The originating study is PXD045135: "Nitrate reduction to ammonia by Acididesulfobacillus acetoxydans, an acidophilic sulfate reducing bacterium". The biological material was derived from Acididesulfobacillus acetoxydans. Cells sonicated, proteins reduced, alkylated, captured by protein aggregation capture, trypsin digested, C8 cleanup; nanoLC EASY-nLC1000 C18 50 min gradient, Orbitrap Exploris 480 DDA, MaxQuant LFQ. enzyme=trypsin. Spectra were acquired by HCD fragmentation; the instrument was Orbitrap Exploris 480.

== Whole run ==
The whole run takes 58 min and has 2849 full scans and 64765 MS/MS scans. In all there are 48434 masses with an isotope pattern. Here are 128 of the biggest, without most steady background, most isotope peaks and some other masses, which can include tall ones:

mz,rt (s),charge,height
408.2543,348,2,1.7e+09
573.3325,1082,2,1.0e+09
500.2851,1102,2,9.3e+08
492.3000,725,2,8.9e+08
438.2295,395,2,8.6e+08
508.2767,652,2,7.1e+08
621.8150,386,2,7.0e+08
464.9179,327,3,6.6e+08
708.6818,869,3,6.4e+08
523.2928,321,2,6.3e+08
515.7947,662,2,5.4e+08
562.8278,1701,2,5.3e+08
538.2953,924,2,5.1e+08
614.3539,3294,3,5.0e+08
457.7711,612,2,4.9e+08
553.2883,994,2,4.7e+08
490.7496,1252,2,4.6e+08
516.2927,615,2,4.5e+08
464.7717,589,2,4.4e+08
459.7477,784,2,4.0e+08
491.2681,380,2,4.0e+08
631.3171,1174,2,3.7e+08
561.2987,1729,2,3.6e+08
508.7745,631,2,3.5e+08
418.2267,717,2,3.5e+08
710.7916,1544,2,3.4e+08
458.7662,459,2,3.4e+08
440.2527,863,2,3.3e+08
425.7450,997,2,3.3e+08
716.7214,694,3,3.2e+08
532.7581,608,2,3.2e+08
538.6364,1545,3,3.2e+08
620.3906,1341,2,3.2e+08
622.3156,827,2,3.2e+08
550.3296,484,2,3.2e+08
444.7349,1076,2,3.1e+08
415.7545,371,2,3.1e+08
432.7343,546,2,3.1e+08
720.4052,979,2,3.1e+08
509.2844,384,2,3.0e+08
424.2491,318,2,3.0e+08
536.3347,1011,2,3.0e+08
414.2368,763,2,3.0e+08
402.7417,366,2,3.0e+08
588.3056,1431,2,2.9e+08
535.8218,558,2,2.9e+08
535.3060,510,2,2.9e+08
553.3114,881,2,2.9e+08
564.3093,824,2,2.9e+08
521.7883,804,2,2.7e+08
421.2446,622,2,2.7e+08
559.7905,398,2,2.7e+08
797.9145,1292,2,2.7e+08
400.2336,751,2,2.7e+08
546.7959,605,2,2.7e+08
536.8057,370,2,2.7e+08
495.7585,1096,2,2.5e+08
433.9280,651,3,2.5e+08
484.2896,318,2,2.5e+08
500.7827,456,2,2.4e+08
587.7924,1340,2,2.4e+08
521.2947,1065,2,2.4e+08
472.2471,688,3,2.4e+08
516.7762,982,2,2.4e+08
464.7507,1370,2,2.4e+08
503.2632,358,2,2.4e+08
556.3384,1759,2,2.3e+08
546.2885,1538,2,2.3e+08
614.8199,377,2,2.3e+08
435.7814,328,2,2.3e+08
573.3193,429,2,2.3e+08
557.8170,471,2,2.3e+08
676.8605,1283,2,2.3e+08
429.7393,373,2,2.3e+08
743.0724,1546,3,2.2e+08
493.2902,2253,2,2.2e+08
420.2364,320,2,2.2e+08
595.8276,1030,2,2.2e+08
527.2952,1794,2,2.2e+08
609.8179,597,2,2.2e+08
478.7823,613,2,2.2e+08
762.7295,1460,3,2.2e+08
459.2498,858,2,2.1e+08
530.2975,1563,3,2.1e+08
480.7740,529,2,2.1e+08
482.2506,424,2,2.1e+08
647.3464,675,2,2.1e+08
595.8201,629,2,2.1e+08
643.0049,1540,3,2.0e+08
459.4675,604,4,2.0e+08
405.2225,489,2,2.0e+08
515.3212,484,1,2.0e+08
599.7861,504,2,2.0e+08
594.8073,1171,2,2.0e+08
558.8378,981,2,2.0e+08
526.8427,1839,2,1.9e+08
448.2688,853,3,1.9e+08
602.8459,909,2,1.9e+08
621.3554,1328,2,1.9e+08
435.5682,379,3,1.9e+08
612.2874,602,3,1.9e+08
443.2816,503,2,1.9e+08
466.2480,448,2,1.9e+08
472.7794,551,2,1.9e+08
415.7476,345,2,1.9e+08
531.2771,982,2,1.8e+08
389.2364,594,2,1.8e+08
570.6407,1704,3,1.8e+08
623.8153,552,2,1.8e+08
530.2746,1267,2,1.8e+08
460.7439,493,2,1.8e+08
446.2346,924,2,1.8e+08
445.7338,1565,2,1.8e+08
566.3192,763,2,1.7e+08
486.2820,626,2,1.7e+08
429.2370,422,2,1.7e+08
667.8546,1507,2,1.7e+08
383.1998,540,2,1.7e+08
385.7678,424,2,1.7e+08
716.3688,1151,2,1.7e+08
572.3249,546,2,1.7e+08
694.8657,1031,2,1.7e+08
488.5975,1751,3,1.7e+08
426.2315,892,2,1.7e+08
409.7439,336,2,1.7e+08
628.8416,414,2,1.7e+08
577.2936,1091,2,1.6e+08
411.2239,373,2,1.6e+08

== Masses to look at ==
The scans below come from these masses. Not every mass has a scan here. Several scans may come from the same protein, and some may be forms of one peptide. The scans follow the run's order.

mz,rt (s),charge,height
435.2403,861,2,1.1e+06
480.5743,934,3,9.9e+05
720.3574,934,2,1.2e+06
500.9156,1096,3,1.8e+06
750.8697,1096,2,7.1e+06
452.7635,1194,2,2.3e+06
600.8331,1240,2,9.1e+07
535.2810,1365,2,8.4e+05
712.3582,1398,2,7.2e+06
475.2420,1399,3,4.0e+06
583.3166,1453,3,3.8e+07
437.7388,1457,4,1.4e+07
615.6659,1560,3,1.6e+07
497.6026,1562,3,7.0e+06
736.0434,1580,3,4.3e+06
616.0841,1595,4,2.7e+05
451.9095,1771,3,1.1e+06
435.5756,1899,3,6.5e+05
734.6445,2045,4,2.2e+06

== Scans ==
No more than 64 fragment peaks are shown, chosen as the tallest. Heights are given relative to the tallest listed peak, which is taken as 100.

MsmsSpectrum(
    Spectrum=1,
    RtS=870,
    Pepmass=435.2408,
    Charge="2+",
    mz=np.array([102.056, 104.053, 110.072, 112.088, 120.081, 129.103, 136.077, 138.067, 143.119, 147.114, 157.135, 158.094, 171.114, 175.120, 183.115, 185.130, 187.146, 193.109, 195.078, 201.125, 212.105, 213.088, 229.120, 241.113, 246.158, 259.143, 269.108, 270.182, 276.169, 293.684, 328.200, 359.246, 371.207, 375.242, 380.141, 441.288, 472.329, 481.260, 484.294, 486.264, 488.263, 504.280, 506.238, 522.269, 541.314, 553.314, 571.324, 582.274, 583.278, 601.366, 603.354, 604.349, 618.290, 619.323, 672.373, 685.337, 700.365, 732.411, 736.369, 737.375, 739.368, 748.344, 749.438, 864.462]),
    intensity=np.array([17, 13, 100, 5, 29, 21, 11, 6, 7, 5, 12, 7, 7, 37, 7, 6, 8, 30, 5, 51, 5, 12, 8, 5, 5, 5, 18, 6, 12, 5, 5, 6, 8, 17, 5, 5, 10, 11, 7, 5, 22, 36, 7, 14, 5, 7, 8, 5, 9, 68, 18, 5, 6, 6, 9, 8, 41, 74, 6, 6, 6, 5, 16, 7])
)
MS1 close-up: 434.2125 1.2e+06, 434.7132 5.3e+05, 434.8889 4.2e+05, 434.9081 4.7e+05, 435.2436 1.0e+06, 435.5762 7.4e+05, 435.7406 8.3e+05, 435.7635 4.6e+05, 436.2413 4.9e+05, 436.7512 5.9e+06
Ranking: {"HMEIAIR": "very high, 99%"}
Source protein: NADH:ubiquinone reductase (H+-translocating) (DEACI_0615, A0A8S0WF70)
Explained peaks:
ion	m/z
immonium E	102.056
immonium M	104.053
immonium H	110.072
immonium R-NH3	112.088
y1-NH3	158.094
y1	175.120
a2	241.113
b2	269.108
y3	359.246
b3-H2O	380.141
y4	472.329
b5	582.274
y5	601.366
y6	732.411
Probably mixed in: VRDLSEVEVTR (3+, m/z 434.91): y2 276.169, b3 371.207, b4 484.294, y4 504.280, b5 571.324, y5 603.354, b6 700.365

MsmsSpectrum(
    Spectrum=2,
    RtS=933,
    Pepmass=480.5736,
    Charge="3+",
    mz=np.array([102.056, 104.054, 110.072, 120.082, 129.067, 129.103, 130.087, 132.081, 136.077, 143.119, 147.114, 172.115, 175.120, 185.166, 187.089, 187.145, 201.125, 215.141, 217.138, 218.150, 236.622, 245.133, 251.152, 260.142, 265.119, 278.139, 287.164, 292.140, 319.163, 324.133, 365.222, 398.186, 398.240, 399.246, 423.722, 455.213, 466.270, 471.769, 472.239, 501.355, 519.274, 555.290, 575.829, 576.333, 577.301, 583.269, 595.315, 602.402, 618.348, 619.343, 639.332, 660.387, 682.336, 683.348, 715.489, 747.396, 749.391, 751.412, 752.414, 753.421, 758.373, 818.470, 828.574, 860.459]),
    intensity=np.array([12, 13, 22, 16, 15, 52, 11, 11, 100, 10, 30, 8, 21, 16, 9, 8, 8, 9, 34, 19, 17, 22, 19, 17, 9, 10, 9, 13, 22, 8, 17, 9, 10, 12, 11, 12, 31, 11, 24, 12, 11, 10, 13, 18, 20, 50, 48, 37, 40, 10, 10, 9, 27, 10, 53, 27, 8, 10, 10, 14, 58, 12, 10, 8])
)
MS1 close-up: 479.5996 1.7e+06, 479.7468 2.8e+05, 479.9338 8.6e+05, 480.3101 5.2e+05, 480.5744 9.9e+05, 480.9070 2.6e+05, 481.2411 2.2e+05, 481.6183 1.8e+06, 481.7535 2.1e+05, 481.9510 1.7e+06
Ranking: {"LHM(ox)GQVYETFAK": "very high, 99%"}
Source protein: Uncharacterized protein (DEACI_0770, A0A8S0XBU8)
Explained peaks:
ion	m/z
immonium E	102.056
immonium M	104.054
immonium H	110.072
immonium F	120.082
y1-H2O	129.103
y1-NH3	130.087
immonium Y	136.077
y1	147.114
y2-NH3	201.125
y2	218.150
b2	251.152
b5++	292.140
y3	365.222
b3	398.186
b4	455.213
y4	466.270
b5-CH4SO	519.274
y5-H2O	577.301
b5	583.269
y5	595.315
b6	682.336
y6	758.373

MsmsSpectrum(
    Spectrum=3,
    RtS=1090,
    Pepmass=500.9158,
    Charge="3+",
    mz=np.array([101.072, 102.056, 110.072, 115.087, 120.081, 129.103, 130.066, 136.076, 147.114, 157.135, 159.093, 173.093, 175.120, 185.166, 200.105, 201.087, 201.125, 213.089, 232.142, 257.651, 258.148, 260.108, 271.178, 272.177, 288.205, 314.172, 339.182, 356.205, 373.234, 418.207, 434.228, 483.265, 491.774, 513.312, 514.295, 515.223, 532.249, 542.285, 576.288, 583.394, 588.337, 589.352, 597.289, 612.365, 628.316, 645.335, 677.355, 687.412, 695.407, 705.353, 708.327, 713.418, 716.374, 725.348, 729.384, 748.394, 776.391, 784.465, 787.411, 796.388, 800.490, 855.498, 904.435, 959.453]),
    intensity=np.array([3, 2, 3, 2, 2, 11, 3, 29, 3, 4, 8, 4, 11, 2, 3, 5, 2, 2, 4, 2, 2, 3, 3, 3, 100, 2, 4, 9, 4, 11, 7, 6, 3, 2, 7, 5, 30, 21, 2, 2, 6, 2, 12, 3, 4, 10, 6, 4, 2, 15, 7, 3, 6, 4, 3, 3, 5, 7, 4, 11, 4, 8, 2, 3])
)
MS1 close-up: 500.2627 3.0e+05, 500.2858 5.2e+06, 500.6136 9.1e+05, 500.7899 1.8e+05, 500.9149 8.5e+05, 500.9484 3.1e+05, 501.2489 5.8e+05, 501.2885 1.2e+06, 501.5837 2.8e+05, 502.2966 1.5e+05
Ranking: {"RGAAWYAQYGTEK": "very high, 99%"}
Source protein: NADH:ubiquinone reductase (H+-translocating) (DEACI_0615, A0A8S0WF70)
Explained peaks:
ion	m/z
immonium Q	101.072
immonium E	102.056
y1-H2O	129.103
y2-NH3++	130.066
immonium Y	136.076
y1	147.114
immonium W	159.093
internal GAA	200.105
y2-H2O	258.148
b4-NH3	339.182
b4	356.205
y4	434.228
a5	514.295
b5	542.285
y5	597.289
a6	677.355
b6	705.353
y6-NH3	708.327
y6	725.348
a7	748.394
b7	776.391
y7	796.388
b8	904.435
y8	959.453
Probably mixed in: VKVGEVTAALNGEGR (3+, m/z 500.61): y1 175.120, y2 232.142, y4 418.207, y5 532.249, y6 645.335, b7 713.418, y7 716.374, b8 784.465, y8 787.411, b9 855.498

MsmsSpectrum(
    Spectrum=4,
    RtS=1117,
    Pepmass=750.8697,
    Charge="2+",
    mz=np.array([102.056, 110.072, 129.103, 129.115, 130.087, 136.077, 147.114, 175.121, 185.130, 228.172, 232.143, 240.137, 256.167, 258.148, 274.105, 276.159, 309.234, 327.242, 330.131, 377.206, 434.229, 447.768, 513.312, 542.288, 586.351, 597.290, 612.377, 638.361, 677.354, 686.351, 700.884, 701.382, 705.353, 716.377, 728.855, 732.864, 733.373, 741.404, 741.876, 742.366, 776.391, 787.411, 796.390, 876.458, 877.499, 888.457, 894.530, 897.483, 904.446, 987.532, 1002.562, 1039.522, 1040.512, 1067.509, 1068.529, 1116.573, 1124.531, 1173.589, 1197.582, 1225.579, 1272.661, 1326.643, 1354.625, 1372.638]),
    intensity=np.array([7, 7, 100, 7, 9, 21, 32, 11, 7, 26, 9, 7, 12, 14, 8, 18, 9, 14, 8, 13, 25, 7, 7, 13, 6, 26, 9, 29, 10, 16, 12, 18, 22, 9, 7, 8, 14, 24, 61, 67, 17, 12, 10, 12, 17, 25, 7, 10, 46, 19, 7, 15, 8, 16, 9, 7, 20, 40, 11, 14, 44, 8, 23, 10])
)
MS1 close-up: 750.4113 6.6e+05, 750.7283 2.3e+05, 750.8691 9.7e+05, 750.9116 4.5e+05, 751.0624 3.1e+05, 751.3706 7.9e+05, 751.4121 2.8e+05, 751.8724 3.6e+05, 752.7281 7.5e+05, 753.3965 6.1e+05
Same neutral mass as scan 3, in a different charge state and at about the same time. The peaks in common include scan 3's b5, b6, b7, b8, y1, y4, y5 and y7.
Ranking: {"RGAAWYAQYGTEK": "very high, 99%"}
Source protein: NADH:ubiquinone reductase (H+-translocating) (DEACI_0615, A0A8S0WF70)
Explained peaks:
ion	m/z
immonium E	102.056
y1-H2O	129.103
a1	129.115
y1-NH3	130.087
immonium Y	136.077
y1	147.114
y2-H2O	258.148
y2	276.159
y3	377.206
y4	434.229
b5	542.288
y5	597.290
a6	677.354
b6	705.353
precursor-H2O++	741.876
precursor-NH3++	742.366
b7	776.391
y7	796.390
a8	876.458
b8	904.446
a9	1039.522
b9	1067.509
b10	1124.531
a11	1197.582
b11	1225.579
b12	1354.625
Probably mixed in: VKVGEVTAALNGEGR (2+, m/z 750.41): y1 175.121, b2 228.172, y2 232.143, b3 327.242, b6 612.377, y7 716.377, y8 787.411, y9 888.457, y10 987.532, y11 1116.573, y12 1173.589, y13 1272.661

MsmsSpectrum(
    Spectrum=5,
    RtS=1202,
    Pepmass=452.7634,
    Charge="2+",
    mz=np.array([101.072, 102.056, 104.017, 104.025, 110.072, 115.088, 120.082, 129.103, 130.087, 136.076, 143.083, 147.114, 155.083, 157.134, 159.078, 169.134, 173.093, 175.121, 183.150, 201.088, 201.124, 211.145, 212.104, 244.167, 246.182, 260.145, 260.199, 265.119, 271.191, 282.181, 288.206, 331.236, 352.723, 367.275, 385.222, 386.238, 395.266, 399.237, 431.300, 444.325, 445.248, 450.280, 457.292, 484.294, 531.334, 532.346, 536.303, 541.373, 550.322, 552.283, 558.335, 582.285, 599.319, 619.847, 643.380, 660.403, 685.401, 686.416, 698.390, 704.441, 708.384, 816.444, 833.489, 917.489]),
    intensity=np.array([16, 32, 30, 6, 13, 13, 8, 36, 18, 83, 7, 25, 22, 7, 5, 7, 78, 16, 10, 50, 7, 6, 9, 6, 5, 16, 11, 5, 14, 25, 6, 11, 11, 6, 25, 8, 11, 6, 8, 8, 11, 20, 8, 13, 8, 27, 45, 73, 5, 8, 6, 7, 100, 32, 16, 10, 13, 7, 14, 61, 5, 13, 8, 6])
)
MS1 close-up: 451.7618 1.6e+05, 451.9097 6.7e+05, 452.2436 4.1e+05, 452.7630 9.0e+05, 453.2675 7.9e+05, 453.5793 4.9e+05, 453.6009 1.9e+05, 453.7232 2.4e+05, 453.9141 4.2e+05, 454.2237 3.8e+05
Ranking: {"AEYPLAIK": "very high, 99%"}
Source protein: NADH:ubiquinone reductase (H+-translocating) (DEACI_0615, A0A8S0WF70)
Explained peaks:
ion	m/z
immonium E	102.056
y1-H2O	129.103
y1-NH3	130.087
immonium Y	136.076
y1	147.114
a2	173.093
b2	201.088
y2	260.199
y5++	271.191
internal PLA	282.181
y3	331.236
y6++	352.723
internal PLAI	395.266
y4	444.325
internal YPLA	445.248
y5	541.373
y6	704.441
y7	833.489
Probably mixed in: RIDVDVQTGKVK (3+, m/z 453.27): y2 246.182, b3 385.222, y4 431.300, b4 484.294, y5 532.346, b5 599.319, b6 698.390

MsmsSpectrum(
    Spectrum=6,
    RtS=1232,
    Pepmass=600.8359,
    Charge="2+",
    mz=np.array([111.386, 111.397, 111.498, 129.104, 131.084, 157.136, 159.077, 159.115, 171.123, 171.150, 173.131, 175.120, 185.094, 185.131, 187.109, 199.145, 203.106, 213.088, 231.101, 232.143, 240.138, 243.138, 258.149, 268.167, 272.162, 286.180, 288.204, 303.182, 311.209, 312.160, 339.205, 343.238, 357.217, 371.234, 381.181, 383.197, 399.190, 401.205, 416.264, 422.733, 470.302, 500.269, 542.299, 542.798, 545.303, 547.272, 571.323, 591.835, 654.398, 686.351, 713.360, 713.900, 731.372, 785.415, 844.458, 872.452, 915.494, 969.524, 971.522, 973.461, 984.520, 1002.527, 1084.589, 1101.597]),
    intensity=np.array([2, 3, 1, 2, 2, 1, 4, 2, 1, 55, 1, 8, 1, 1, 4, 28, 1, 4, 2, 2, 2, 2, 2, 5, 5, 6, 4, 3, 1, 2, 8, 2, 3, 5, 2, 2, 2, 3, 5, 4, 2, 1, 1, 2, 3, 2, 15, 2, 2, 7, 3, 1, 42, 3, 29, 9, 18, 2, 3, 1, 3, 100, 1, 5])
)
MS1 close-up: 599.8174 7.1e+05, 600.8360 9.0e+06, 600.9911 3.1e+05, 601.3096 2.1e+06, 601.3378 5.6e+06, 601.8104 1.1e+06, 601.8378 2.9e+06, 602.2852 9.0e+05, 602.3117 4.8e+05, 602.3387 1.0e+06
Ranking: {"VVSALEGELQR": "very high, 99%"}
Source protein: NADH:ubiquinone reductase (H+-translocating) (DEACI_0615, A0A8S0WF70)
Explained peaks:
ion	m/z
internal SA-CO	131.084
internal AL-CO	157.136
internal SA	159.077
internal VS-CO	159.115
a2	171.150
y1	175.120
internal AL	185.131
internal VS	187.109
b2	199.145
internal VSA-H2O	240.138
internal LE	243.138
internal VSA	258.149
b3-H2O	268.167
internal SAL	272.162
b3	286.180
y2	303.182
b4-H2O	339.205
b4	357.217
internal VSAL	371.234
internal SALE	401.205
y3	416.264
y7++	422.733
b5	470.302
y10-H2O++	542.299
y4	545.303
precursor-H2O++	591.835
y6-H2O	713.360
y6	731.372
b8	785.415
y7	844.458
y8	915.494
y9-H2O	984.520
y9	1002.527
y10	1101.597
Probably mixed in: ETVSVDPADLR (2+, m/z 601.31): b2 231.101, y2 288.204, y5 571.323, y6 686.351, y8 872.452, y9 971.522

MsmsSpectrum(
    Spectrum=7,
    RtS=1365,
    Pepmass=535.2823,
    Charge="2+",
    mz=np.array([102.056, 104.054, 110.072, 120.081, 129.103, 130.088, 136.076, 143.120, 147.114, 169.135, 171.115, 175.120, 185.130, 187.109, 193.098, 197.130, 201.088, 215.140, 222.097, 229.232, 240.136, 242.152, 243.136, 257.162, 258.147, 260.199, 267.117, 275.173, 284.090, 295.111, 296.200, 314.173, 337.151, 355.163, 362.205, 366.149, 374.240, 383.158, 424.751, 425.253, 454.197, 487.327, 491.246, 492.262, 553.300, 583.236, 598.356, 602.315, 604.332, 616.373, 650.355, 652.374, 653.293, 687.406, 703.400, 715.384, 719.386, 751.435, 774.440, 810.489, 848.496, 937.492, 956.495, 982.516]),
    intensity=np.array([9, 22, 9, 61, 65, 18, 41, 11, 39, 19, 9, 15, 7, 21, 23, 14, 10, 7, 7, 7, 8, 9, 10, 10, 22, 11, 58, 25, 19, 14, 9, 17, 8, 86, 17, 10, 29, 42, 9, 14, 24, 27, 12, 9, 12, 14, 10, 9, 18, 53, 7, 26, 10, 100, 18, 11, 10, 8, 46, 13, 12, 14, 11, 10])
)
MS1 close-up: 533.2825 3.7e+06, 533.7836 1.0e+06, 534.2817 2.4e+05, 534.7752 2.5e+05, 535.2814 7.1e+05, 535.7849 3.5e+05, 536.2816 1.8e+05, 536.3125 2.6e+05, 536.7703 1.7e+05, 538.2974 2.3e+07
Ranking: {"(pyro)-QGDVAEIVQK": "very high, 99%"}
Source protein: NADH:ubiquinone reductase (H+-translocating) (DEACI_0615, A0A8S0WF70)
Explained peaks:
ion	m/z
immonium E	102.056
y1-H2O	129.103
y1-NH3	130.088
y1	147.114
y2-H2O	257.162
y2-NH3	258.147
y2	275.173
b3	284.090
internal AEI	314.173
a4	355.163
y3	374.240
b4	383.158
b5	454.197
y4	487.327
b6	583.236
y5-H2O	598.356
y5	616.373
y6	687.406
Probably mixed in: MYAVIETGGK (2+, m/z 534.78): b2 295.111, y4 362.205, b3 366.149, y5 491.246, y6 604.332, y7 703.400, y8 774.440

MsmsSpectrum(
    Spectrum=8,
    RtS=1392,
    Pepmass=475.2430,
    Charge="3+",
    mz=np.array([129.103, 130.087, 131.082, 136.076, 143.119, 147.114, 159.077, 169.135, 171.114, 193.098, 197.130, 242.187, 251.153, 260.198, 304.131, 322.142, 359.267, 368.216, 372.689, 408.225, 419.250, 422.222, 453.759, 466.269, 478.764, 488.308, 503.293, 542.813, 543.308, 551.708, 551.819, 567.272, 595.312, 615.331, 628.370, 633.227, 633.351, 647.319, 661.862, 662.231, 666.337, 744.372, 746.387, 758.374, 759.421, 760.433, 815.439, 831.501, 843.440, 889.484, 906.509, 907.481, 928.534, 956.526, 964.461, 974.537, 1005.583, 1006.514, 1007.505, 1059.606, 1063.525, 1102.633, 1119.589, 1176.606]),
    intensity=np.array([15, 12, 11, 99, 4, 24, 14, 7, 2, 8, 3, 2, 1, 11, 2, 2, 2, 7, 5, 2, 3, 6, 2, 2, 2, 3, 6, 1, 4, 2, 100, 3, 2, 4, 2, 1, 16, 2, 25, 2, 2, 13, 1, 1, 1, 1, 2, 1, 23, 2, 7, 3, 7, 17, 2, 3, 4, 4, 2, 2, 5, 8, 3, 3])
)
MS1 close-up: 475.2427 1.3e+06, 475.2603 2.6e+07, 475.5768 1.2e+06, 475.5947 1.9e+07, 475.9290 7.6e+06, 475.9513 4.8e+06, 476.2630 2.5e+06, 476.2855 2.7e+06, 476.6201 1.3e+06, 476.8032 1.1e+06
Against scan 2, this peptide measures about 15.99 Da lighter. The peaks in common include scan 2's b2, y1, y4, y5 and y6. Moved by the same mass: that scan's b5 to 567.272, b6 to 666.337.
Ranking: {"LHMGQVYETFAK": "very high, 99%"}
Source protein: Uncharacterized protein (DEACI_0770, A0A8S0XBU8)
Explained peaks:
ion	m/z
y1-H2O	129.103
y1-NH3	130.087
immonium Y	136.076
y1	147.114
b2	251.153
y4	466.269
b5	567.272
y5	595.312
b6	666.337
y6	758.374
Probably mixed in: TGYPVFRDEVLK (3+, m/z 475.26): b2 159.077, y2 260.198, b3 322.142, y3 359.267, y4 488.308, y7 906.509, y8 1005.583, y9 1102.633

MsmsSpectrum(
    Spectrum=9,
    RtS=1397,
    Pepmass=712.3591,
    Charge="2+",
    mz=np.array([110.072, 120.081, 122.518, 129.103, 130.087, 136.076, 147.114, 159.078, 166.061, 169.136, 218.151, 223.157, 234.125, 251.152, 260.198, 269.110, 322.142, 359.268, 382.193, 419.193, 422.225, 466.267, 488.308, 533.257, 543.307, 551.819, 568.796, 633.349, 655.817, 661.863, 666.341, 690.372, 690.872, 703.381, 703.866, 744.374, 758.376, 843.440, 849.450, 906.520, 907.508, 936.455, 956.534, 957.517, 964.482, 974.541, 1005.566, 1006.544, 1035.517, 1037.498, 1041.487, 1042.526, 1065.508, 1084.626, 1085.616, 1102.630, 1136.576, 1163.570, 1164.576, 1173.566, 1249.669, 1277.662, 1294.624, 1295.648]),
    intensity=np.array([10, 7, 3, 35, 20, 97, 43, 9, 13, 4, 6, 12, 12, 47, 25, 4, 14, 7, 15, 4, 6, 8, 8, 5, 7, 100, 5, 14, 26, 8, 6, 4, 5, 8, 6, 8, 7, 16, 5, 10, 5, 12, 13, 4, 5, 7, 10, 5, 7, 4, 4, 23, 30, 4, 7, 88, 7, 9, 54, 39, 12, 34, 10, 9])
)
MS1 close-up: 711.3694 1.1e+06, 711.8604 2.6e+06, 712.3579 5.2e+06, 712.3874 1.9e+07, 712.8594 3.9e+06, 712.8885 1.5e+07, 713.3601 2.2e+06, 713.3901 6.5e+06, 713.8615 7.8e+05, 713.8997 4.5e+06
Same neutral mass as scan 8, in a different charge state and at about the same time. Recurring here: that scan's b2, b6, y1, y4 and y6.
Ranking: {"LHMGQVYETFAK": "very high, 99%"}
Source protein: Uncharacterized protein (DEACI_0770, A0A8S0XBU8)
Explained peaks:
ion	m/z
immonium H	110.072
immonium F	120.081
y1-H2O	129.103
y1-NH3	130.087
immonium Y	136.076
y1	147.114
y2	218.151
a2	223.157
b2	251.152
b3	382.193
y4	466.267
y11++	655.817
b6	666.341
y6	758.376
b9-H2O	1041.487
y9	1042.526
y10	1173.566
Probably mixed in: TGYPVFRDEVLK (2+, m/z 712.39): b2 159.078, y2 260.198, b3 322.142, y3 359.268, b4 419.193, y4 488.308, b9 1065.508, y9 1102.630, b10 1164.576, b11 1277.662

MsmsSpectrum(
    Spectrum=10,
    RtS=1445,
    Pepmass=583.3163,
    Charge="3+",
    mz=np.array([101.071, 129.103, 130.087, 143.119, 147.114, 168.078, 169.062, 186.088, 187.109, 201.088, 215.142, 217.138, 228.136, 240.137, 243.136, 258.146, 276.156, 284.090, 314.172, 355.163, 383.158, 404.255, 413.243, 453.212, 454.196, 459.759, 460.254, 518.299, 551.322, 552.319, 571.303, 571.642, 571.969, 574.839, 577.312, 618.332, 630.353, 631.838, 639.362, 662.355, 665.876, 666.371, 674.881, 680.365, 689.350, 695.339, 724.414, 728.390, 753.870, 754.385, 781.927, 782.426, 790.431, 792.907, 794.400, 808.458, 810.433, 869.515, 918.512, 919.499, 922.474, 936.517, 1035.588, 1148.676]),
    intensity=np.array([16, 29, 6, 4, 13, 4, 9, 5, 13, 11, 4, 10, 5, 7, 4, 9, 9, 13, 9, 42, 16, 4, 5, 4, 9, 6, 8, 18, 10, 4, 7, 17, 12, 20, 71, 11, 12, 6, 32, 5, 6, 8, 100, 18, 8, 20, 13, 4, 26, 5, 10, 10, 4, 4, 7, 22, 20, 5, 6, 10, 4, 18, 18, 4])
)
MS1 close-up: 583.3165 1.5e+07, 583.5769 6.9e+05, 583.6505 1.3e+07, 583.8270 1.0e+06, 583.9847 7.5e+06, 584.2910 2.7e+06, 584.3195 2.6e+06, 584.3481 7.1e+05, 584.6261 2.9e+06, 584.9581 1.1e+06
Ranking: {"QGDVAEIVQKEFKEK": "very high, 99%"}
Source protein: NADH:ubiquinone reductase (H+-translocating) (DEACI_0615, A0A8S0WF70)
Explained peaks:
ion	m/z
a1	101.071
y1-H2O	129.103
y1-NH3	130.087
y1	147.114
b2-H2O	168.078
b2-NH3	169.062
b2	186.088
internal AE	201.088
internal EI-CO	215.142
internal VQ	228.136
internal EI	243.136
y2-H2O	258.146
y2	276.156
b3-NH3	284.090
internal AEI	314.172
b4-NH3	383.158
y3	404.255
internal VAEI	413.243
b5-H2O	453.212
b5-NH3	454.196
y7-H2O++	459.759
y7-NH3++	460.254
y8++	518.299
y4	551.322
y9++	574.839
precursor-H2O+++	577.312
y10-H2O++	630.353
y10++	639.362
y5-H2O	662.355
y11-H2O++	665.876
y11-NH3++	666.371
y11++	674.881
y5	680.365
b7-H2O	695.339
y12++	724.414
y13++	781.927
y13++ isotope	782.426
b14-NH3++	792.907
b8-H2O	794.400
y6	808.458
y14++	810.433
y7-H2O	918.512
y7-NH3	919.499
b9-H2O	922.474
y7	936.517
y8	1035.588
y9	1148.676

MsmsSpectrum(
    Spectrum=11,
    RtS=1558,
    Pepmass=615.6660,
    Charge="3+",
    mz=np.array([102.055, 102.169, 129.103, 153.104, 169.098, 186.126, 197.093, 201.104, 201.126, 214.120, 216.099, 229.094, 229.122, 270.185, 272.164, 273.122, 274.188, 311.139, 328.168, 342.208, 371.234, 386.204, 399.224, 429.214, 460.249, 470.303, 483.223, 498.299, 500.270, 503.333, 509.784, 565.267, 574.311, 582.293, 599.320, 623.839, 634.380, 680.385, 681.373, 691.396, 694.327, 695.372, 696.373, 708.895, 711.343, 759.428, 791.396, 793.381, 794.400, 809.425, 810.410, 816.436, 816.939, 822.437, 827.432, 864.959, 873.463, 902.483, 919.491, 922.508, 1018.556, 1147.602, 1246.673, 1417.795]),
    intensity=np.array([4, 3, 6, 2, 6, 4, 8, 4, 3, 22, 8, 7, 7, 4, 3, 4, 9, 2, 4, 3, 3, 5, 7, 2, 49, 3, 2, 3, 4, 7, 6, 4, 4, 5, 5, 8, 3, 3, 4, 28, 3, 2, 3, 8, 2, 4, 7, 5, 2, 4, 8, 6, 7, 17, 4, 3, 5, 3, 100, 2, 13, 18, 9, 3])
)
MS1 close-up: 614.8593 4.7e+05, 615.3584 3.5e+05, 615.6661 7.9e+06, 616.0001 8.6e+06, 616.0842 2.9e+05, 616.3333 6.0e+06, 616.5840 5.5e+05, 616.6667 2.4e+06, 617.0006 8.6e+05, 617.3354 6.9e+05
Ranking: {"VNNTGLVEVPMGMSLRK": "very high, 99%"}
Source protein: NADH:ubiquinone reductase (H+-translocating) (DEACI_0615, A0A8S0WF70)
Explained peaks:
ion	m/z
immonium E	102.055
y1-H2O	129.103
a2	186.126
b2-NH3	197.093
internal SL	201.126
b2	214.120
internal NT	216.099
internal NN	229.094
internal GLV	270.185
internal TGL	272.164
internal NTG	273.122
b3-NH3	311.139
b3	328.168
internal TGLV	371.234
internal NTGL	386.204
internal GLVE	399.224
b4	429.214
y8++	460.249
y4	503.333
y9++	509.784
y10++	574.311
b6-NH3	582.293
b6	599.320
y11++	623.839
y5	634.380
y12++	680.385
y6	691.396
y13++	708.895
b8-H2O	809.425
b8-NH3	810.410
y15++	816.436
y15++ isotope	816.939
y7	822.437
b8	827.432
y16++	873.463
y8	919.491
y9	1018.556
y10	1147.602
y11	1246.673

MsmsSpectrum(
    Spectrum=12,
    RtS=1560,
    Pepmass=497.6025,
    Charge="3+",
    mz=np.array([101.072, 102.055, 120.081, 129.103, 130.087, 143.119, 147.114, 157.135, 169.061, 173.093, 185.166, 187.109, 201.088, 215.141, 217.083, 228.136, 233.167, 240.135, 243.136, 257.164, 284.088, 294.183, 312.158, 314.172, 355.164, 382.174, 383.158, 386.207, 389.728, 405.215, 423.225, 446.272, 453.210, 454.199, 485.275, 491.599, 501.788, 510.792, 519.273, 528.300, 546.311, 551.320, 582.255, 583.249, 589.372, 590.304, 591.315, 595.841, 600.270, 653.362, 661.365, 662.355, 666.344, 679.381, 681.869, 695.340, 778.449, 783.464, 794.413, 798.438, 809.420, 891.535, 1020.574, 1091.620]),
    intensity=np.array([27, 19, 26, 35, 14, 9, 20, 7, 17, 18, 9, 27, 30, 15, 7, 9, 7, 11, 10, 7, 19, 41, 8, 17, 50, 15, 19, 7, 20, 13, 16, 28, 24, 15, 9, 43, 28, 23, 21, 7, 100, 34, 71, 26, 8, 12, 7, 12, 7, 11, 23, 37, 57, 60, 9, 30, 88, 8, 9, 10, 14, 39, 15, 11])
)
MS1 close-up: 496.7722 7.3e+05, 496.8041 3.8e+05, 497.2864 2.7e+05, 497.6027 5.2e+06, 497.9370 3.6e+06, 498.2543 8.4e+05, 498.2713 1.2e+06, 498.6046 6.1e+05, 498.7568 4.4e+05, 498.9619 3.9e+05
Relative to scan 10, the neutral mass is about 257.14 Da lighter. Shared peaks include that scan's y1. Shifted by that mass: that scan's y4 to 294.183 (y2 here), y5 to 423.225 (y3 here), y6 to 551.320 (y4 here), y7 to 679.381 (y5 here), y8 to 778.449 (y6 here).
Ranking: {"QGDVAEIVQKEFK": "very high, 99%"}
Source protein: NADH:ubiquinone reductase (H+-translocating) (DEACI_0615, A0A8S0WF70)
Explained peaks:
ion	m/z
a1	101.072
immonium E	102.055
immonium F	120.081
y1-H2O	129.103
y1-NH3	130.087
y1	147.114
b2-NH3	169.061
internal AE-CO	173.093
internal AE	201.088
internal EI-CO	215.141
internal VQ	228.136
internal EI	243.136
internal QK	257.164
b3-NH3	284.088
y2	294.183
internal AEI	314.172
b4-H2O	382.174
b4-NH3	383.158
internal QKE	386.207
y6++	389.728
y3-H2O	405.215
y3	423.225
y7++	446.272
b5-H2O	453.210
b5-NH3	454.199
internal VQKE	485.275
precursor-H2O+++	491.599
y8-H2O++	501.788
y8++	510.792
y9++	546.311
y4	551.320
b6-H2O	582.255
b11-H2O++	590.304
y10++	595.841
b6	600.270
y11++	653.362
y5-H2O	661.365
y5-NH3	662.355
y5	679.381
y12++	681.869
b7-H2O	695.340
y6	778.449
b8-H2O	794.413
y7	891.535
y8	1020.574
y9	1091.620

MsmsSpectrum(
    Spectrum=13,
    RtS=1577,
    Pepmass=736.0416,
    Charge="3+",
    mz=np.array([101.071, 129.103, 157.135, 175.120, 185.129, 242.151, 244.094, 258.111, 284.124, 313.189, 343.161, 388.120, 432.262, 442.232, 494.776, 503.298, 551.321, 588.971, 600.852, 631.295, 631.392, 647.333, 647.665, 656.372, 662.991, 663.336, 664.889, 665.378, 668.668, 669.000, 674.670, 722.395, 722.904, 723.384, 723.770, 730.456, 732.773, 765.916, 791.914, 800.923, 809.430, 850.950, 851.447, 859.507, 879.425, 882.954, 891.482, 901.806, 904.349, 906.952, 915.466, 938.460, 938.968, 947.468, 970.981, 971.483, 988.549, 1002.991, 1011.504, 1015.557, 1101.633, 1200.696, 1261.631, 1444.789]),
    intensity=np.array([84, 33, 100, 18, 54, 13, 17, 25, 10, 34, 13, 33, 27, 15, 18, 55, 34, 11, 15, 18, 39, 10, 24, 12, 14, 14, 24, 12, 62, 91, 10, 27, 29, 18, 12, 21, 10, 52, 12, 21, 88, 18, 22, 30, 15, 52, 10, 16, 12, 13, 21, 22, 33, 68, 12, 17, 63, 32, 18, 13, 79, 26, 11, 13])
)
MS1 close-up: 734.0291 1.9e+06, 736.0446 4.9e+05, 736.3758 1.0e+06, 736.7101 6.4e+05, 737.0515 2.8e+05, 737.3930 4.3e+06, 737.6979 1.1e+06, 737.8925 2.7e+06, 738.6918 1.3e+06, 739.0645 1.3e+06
Ranking: {"ALQEM(ox)SSDQVIEEVKASGLR": "very high, 99%"}
Source protein: NADH:ubiquinone reductase (H+-translocating) (DEACI_0615, A0A8S0WF70)
Explained peaks:
ion	m/z
immonium Q	101.071
a2	157.135
y1	175.120
b2	185.129
internal LQ	242.151
internal DQ	244.094
internal QE	258.111
b3	313.189
internal DQV	343.161
y4	432.262
b4	442.232
y9++	494.776
y5	503.298
y10++	551.321
y11++	600.852
y6	631.392
y12-NH3++	656.372
y12++	664.889
y18+++	674.670
y13++	722.395
y7	730.456
y14++	765.916
y15-NH3++	800.923
y15++	809.430
y16-CH4SO++	850.950
y16-CH4SO++ isotope	851.447
y8	859.507
b16-NH3++	879.425
y16++	882.954
y17-CH4SO++	915.466
y17-H2O++	938.460
y17-NH3++	938.968
y17++	947.468
y9	988.549
y18-NH3++	1002.991
y18++	1011.504
y10	1101.633
y11	1200.696

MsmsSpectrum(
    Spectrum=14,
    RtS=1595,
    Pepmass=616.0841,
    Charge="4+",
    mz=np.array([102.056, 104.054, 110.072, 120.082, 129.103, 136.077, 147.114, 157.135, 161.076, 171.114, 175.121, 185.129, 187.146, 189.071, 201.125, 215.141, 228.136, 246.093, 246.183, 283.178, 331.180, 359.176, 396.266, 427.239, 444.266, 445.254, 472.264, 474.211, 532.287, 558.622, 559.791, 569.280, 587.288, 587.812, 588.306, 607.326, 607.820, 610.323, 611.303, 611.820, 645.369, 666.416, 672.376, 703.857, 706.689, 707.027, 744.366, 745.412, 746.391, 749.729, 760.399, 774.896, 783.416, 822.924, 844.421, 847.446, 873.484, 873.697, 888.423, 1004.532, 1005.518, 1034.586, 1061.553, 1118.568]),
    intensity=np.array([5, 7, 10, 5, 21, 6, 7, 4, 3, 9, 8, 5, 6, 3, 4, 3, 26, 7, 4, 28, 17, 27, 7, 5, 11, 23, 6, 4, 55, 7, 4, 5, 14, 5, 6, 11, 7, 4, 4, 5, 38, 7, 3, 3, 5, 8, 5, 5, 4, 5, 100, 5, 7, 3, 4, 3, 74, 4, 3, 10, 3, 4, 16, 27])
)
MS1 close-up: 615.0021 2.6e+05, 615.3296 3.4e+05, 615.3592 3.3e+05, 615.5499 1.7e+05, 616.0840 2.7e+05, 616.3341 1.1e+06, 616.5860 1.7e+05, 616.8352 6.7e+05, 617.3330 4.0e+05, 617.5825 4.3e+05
Ranking: {"ITKGEGKEEDLDTLEHLAHVVK": "high, 90%"}
Source protein: NADH:ubiquinone reductase (H+-translocating) (DEACI_0615, A0A8S0WF70)
Explained peaks:
ion	m/z
immonium E	102.056
immonium H	110.072
y1-H2O	129.103
y1	147.114
a2	187.146
b2	215.141
y2	246.183
y21++++	587.812
y19+++	707.027
y13++	745.412
y20+++	749.729
y21+++	783.416
Probably mixed in: LGGMLDLSGGGVR (2+, m/z 616.33): b2 171.114, y1 175.121, b3 228.136, b4 359.176, y5 445.254, b5 472.264, y6 532.287, b6 587.288, y8 760.399, y9 873.484, y10 1004.532, y11 1061.553, y12 1118.568

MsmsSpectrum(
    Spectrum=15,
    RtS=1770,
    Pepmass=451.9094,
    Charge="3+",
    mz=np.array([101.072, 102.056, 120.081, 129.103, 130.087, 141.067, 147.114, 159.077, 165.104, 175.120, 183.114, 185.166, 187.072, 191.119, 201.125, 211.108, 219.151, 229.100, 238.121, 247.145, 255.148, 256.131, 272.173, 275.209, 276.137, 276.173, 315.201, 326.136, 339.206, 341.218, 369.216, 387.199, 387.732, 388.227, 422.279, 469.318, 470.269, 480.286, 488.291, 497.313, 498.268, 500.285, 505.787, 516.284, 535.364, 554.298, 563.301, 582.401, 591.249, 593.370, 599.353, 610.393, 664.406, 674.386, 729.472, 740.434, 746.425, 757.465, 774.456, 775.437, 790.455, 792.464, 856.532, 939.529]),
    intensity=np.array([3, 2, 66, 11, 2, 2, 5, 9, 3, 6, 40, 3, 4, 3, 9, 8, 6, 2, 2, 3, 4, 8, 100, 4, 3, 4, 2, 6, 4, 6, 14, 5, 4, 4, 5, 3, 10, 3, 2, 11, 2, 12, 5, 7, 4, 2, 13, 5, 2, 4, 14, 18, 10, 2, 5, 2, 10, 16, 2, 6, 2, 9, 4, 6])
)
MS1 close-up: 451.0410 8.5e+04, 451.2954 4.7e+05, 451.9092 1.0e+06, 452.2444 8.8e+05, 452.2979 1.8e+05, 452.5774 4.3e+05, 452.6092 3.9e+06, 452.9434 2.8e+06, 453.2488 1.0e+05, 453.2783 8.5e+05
Ranking: {"EVDAFQELFKK": "very high, 99%"}
Source protein: Uncharacterized protein (DEACI_0770, A0A8S0XBU8)
Explained peaks:
ion	m/z
immonium Q	101.072
a1	102.056
immonium F	120.081
y1-H2O	129.103
y1-NH3	130.087
y1	147.114
a2	201.125
b2-H2O	211.108
y2	275.209
b3-H2O	326.136
y6-H2O++	387.732
y6-NH3++	388.227
y3	422.279
y7++	470.269
y8++	505.787
y4	535.364
y9-H2O++	554.298
y9++	563.301
y5	664.406
y6-H2O	774.456
y6-NH3	775.437
y6	792.464
y7	939.529
Probably mixed in: KLPSALFVIDPR (3+, m/z 452.61): y1 175.120, y2 272.173, y3 387.199, b5 497.313, y4 500.285, y5 599.353, b6 610.393, y6 746.425, b7 757.465, b8 856.532

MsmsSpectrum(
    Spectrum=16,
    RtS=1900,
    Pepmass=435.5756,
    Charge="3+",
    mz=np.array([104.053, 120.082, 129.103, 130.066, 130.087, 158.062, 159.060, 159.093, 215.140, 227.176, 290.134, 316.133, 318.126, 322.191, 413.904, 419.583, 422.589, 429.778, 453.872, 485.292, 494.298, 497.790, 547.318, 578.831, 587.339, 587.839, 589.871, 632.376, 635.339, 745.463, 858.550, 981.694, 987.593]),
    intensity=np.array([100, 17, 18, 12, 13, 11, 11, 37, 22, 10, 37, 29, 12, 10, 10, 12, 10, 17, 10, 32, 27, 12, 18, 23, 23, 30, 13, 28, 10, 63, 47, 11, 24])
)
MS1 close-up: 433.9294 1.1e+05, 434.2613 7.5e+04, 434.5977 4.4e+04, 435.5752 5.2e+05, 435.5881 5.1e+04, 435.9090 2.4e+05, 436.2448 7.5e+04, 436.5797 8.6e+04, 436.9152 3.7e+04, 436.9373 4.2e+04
Ranking: {"MWEILDRITK": "very high, 99%"}
Source protein: NADH:ubiquinone reductase (H+-translocating) (DEACI_0615, A0A8S0WF70)
Explained peaks:
ion	m/z
immonium M	104.053
y1-H2O	129.103
y1-NH3	130.087
immonium W	159.093
internal IT	215.140
internal IL	227.176
a2	290.134
internal WE	316.133
b2	318.126
y7++	429.778
y8-H2O++	485.292
y8++	494.298
y9-NH3++	578.831
y9++	587.339
y9++ isotope	587.839
y5	632.376
y6	745.463
y7	858.550
y8	987.593

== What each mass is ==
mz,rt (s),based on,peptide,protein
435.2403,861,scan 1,HMEIAIR,NADH:ubiquinone reductase (H+-translocating) (A0A8S0WF70)
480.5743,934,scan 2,LHM(ox)GQVYETFAK,Uncharacterized protein (A0A8S0XBU8)
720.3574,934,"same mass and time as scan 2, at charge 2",LHM(ox)GQVYETFAK,Uncharacterized protein (A0A8S0XBU8)
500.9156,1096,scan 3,RGAAWYAQYGTEK,NADH:ubiquinone reductase (H+-translocating) (A0A8S0WF70)
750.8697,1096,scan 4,RGAAWYAQYGTEK,NADH:ubiquinone reductase (H+-translocating) (A0A8S0WF70)
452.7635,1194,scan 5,AEYPLAIK,NADH:ubiquinone reductase (H+-translocating) (A0A8S0WF70)
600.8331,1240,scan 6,VVSALEGELQR,NADH:ubiquinone reductase (H+-translocating) (A0A8S0WF70)
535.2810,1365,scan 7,(pyro)-QGDVAEIVQK,NADH:ubiquinone reductase (H+-translocating) (A0A8S0WF70)
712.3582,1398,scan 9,LHMGQVYETFAK,Uncharacterized protein (A0A8S0XBU8)
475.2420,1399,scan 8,LHMGQVYETFAK,Uncharacterized protein (A0A8S0XBU8)
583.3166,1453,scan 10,QGDVAEIVQKEFKEK,NADH:ubiquinone reductase (H+-translocating) (A0A8S0WF70)
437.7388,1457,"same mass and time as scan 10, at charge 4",QGDVAEIVQKEFKEK,NADH:ubiquinone reductase (H+-translocating) (A0A8S0WF70)
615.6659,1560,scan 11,VNNTGLVEVPMGMSLRK,NADH:ubiquinone reductase (H+-translocating) (A0A8S0WF70)
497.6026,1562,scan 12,QGDVAEIVQKEFK,NADH:ubiquinone reductase (H+-translocating) (A0A8S0WF70)
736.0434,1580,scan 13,ALQEM(ox)SSDQVIEEVKASGLR,NADH:ubiquinone reductase (H+-translocating) (A0A8S0WF70)
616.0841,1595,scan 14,ITKGEGKEEDLDTLEHLAHVVK,NADH:ubiquinone reductase (H+-translocating) (A0A8S0WF70)
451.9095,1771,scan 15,EVDAFQELFKK,Uncharacterized protein (A0A8S0XBU8)
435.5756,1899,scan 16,MWEILDRITK,NADH:ubiquinone reductase (H+-translocating) (A0A8S0WF70)
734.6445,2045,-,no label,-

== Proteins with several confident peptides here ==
- Scans 1, 3, 4, 5, 6, 7, 10, 11, 12, 13, 14 and 16: 11 peptides of NADH:ubiquinone reductase (H+-translocating) (DEACI_0615, A0A8S0WF70). These scans cover residues 81-91, 129-143, 203-222, 295-309, 392-404, 417-433 and 525-553 of its 654 residues.
- Scans 2, 8, 9 and 15: 2 peptides of Uncharacterized protein (DEACI_0770, A0A8S0XBU8). These scans cover residues 47-69 of its 105 residues.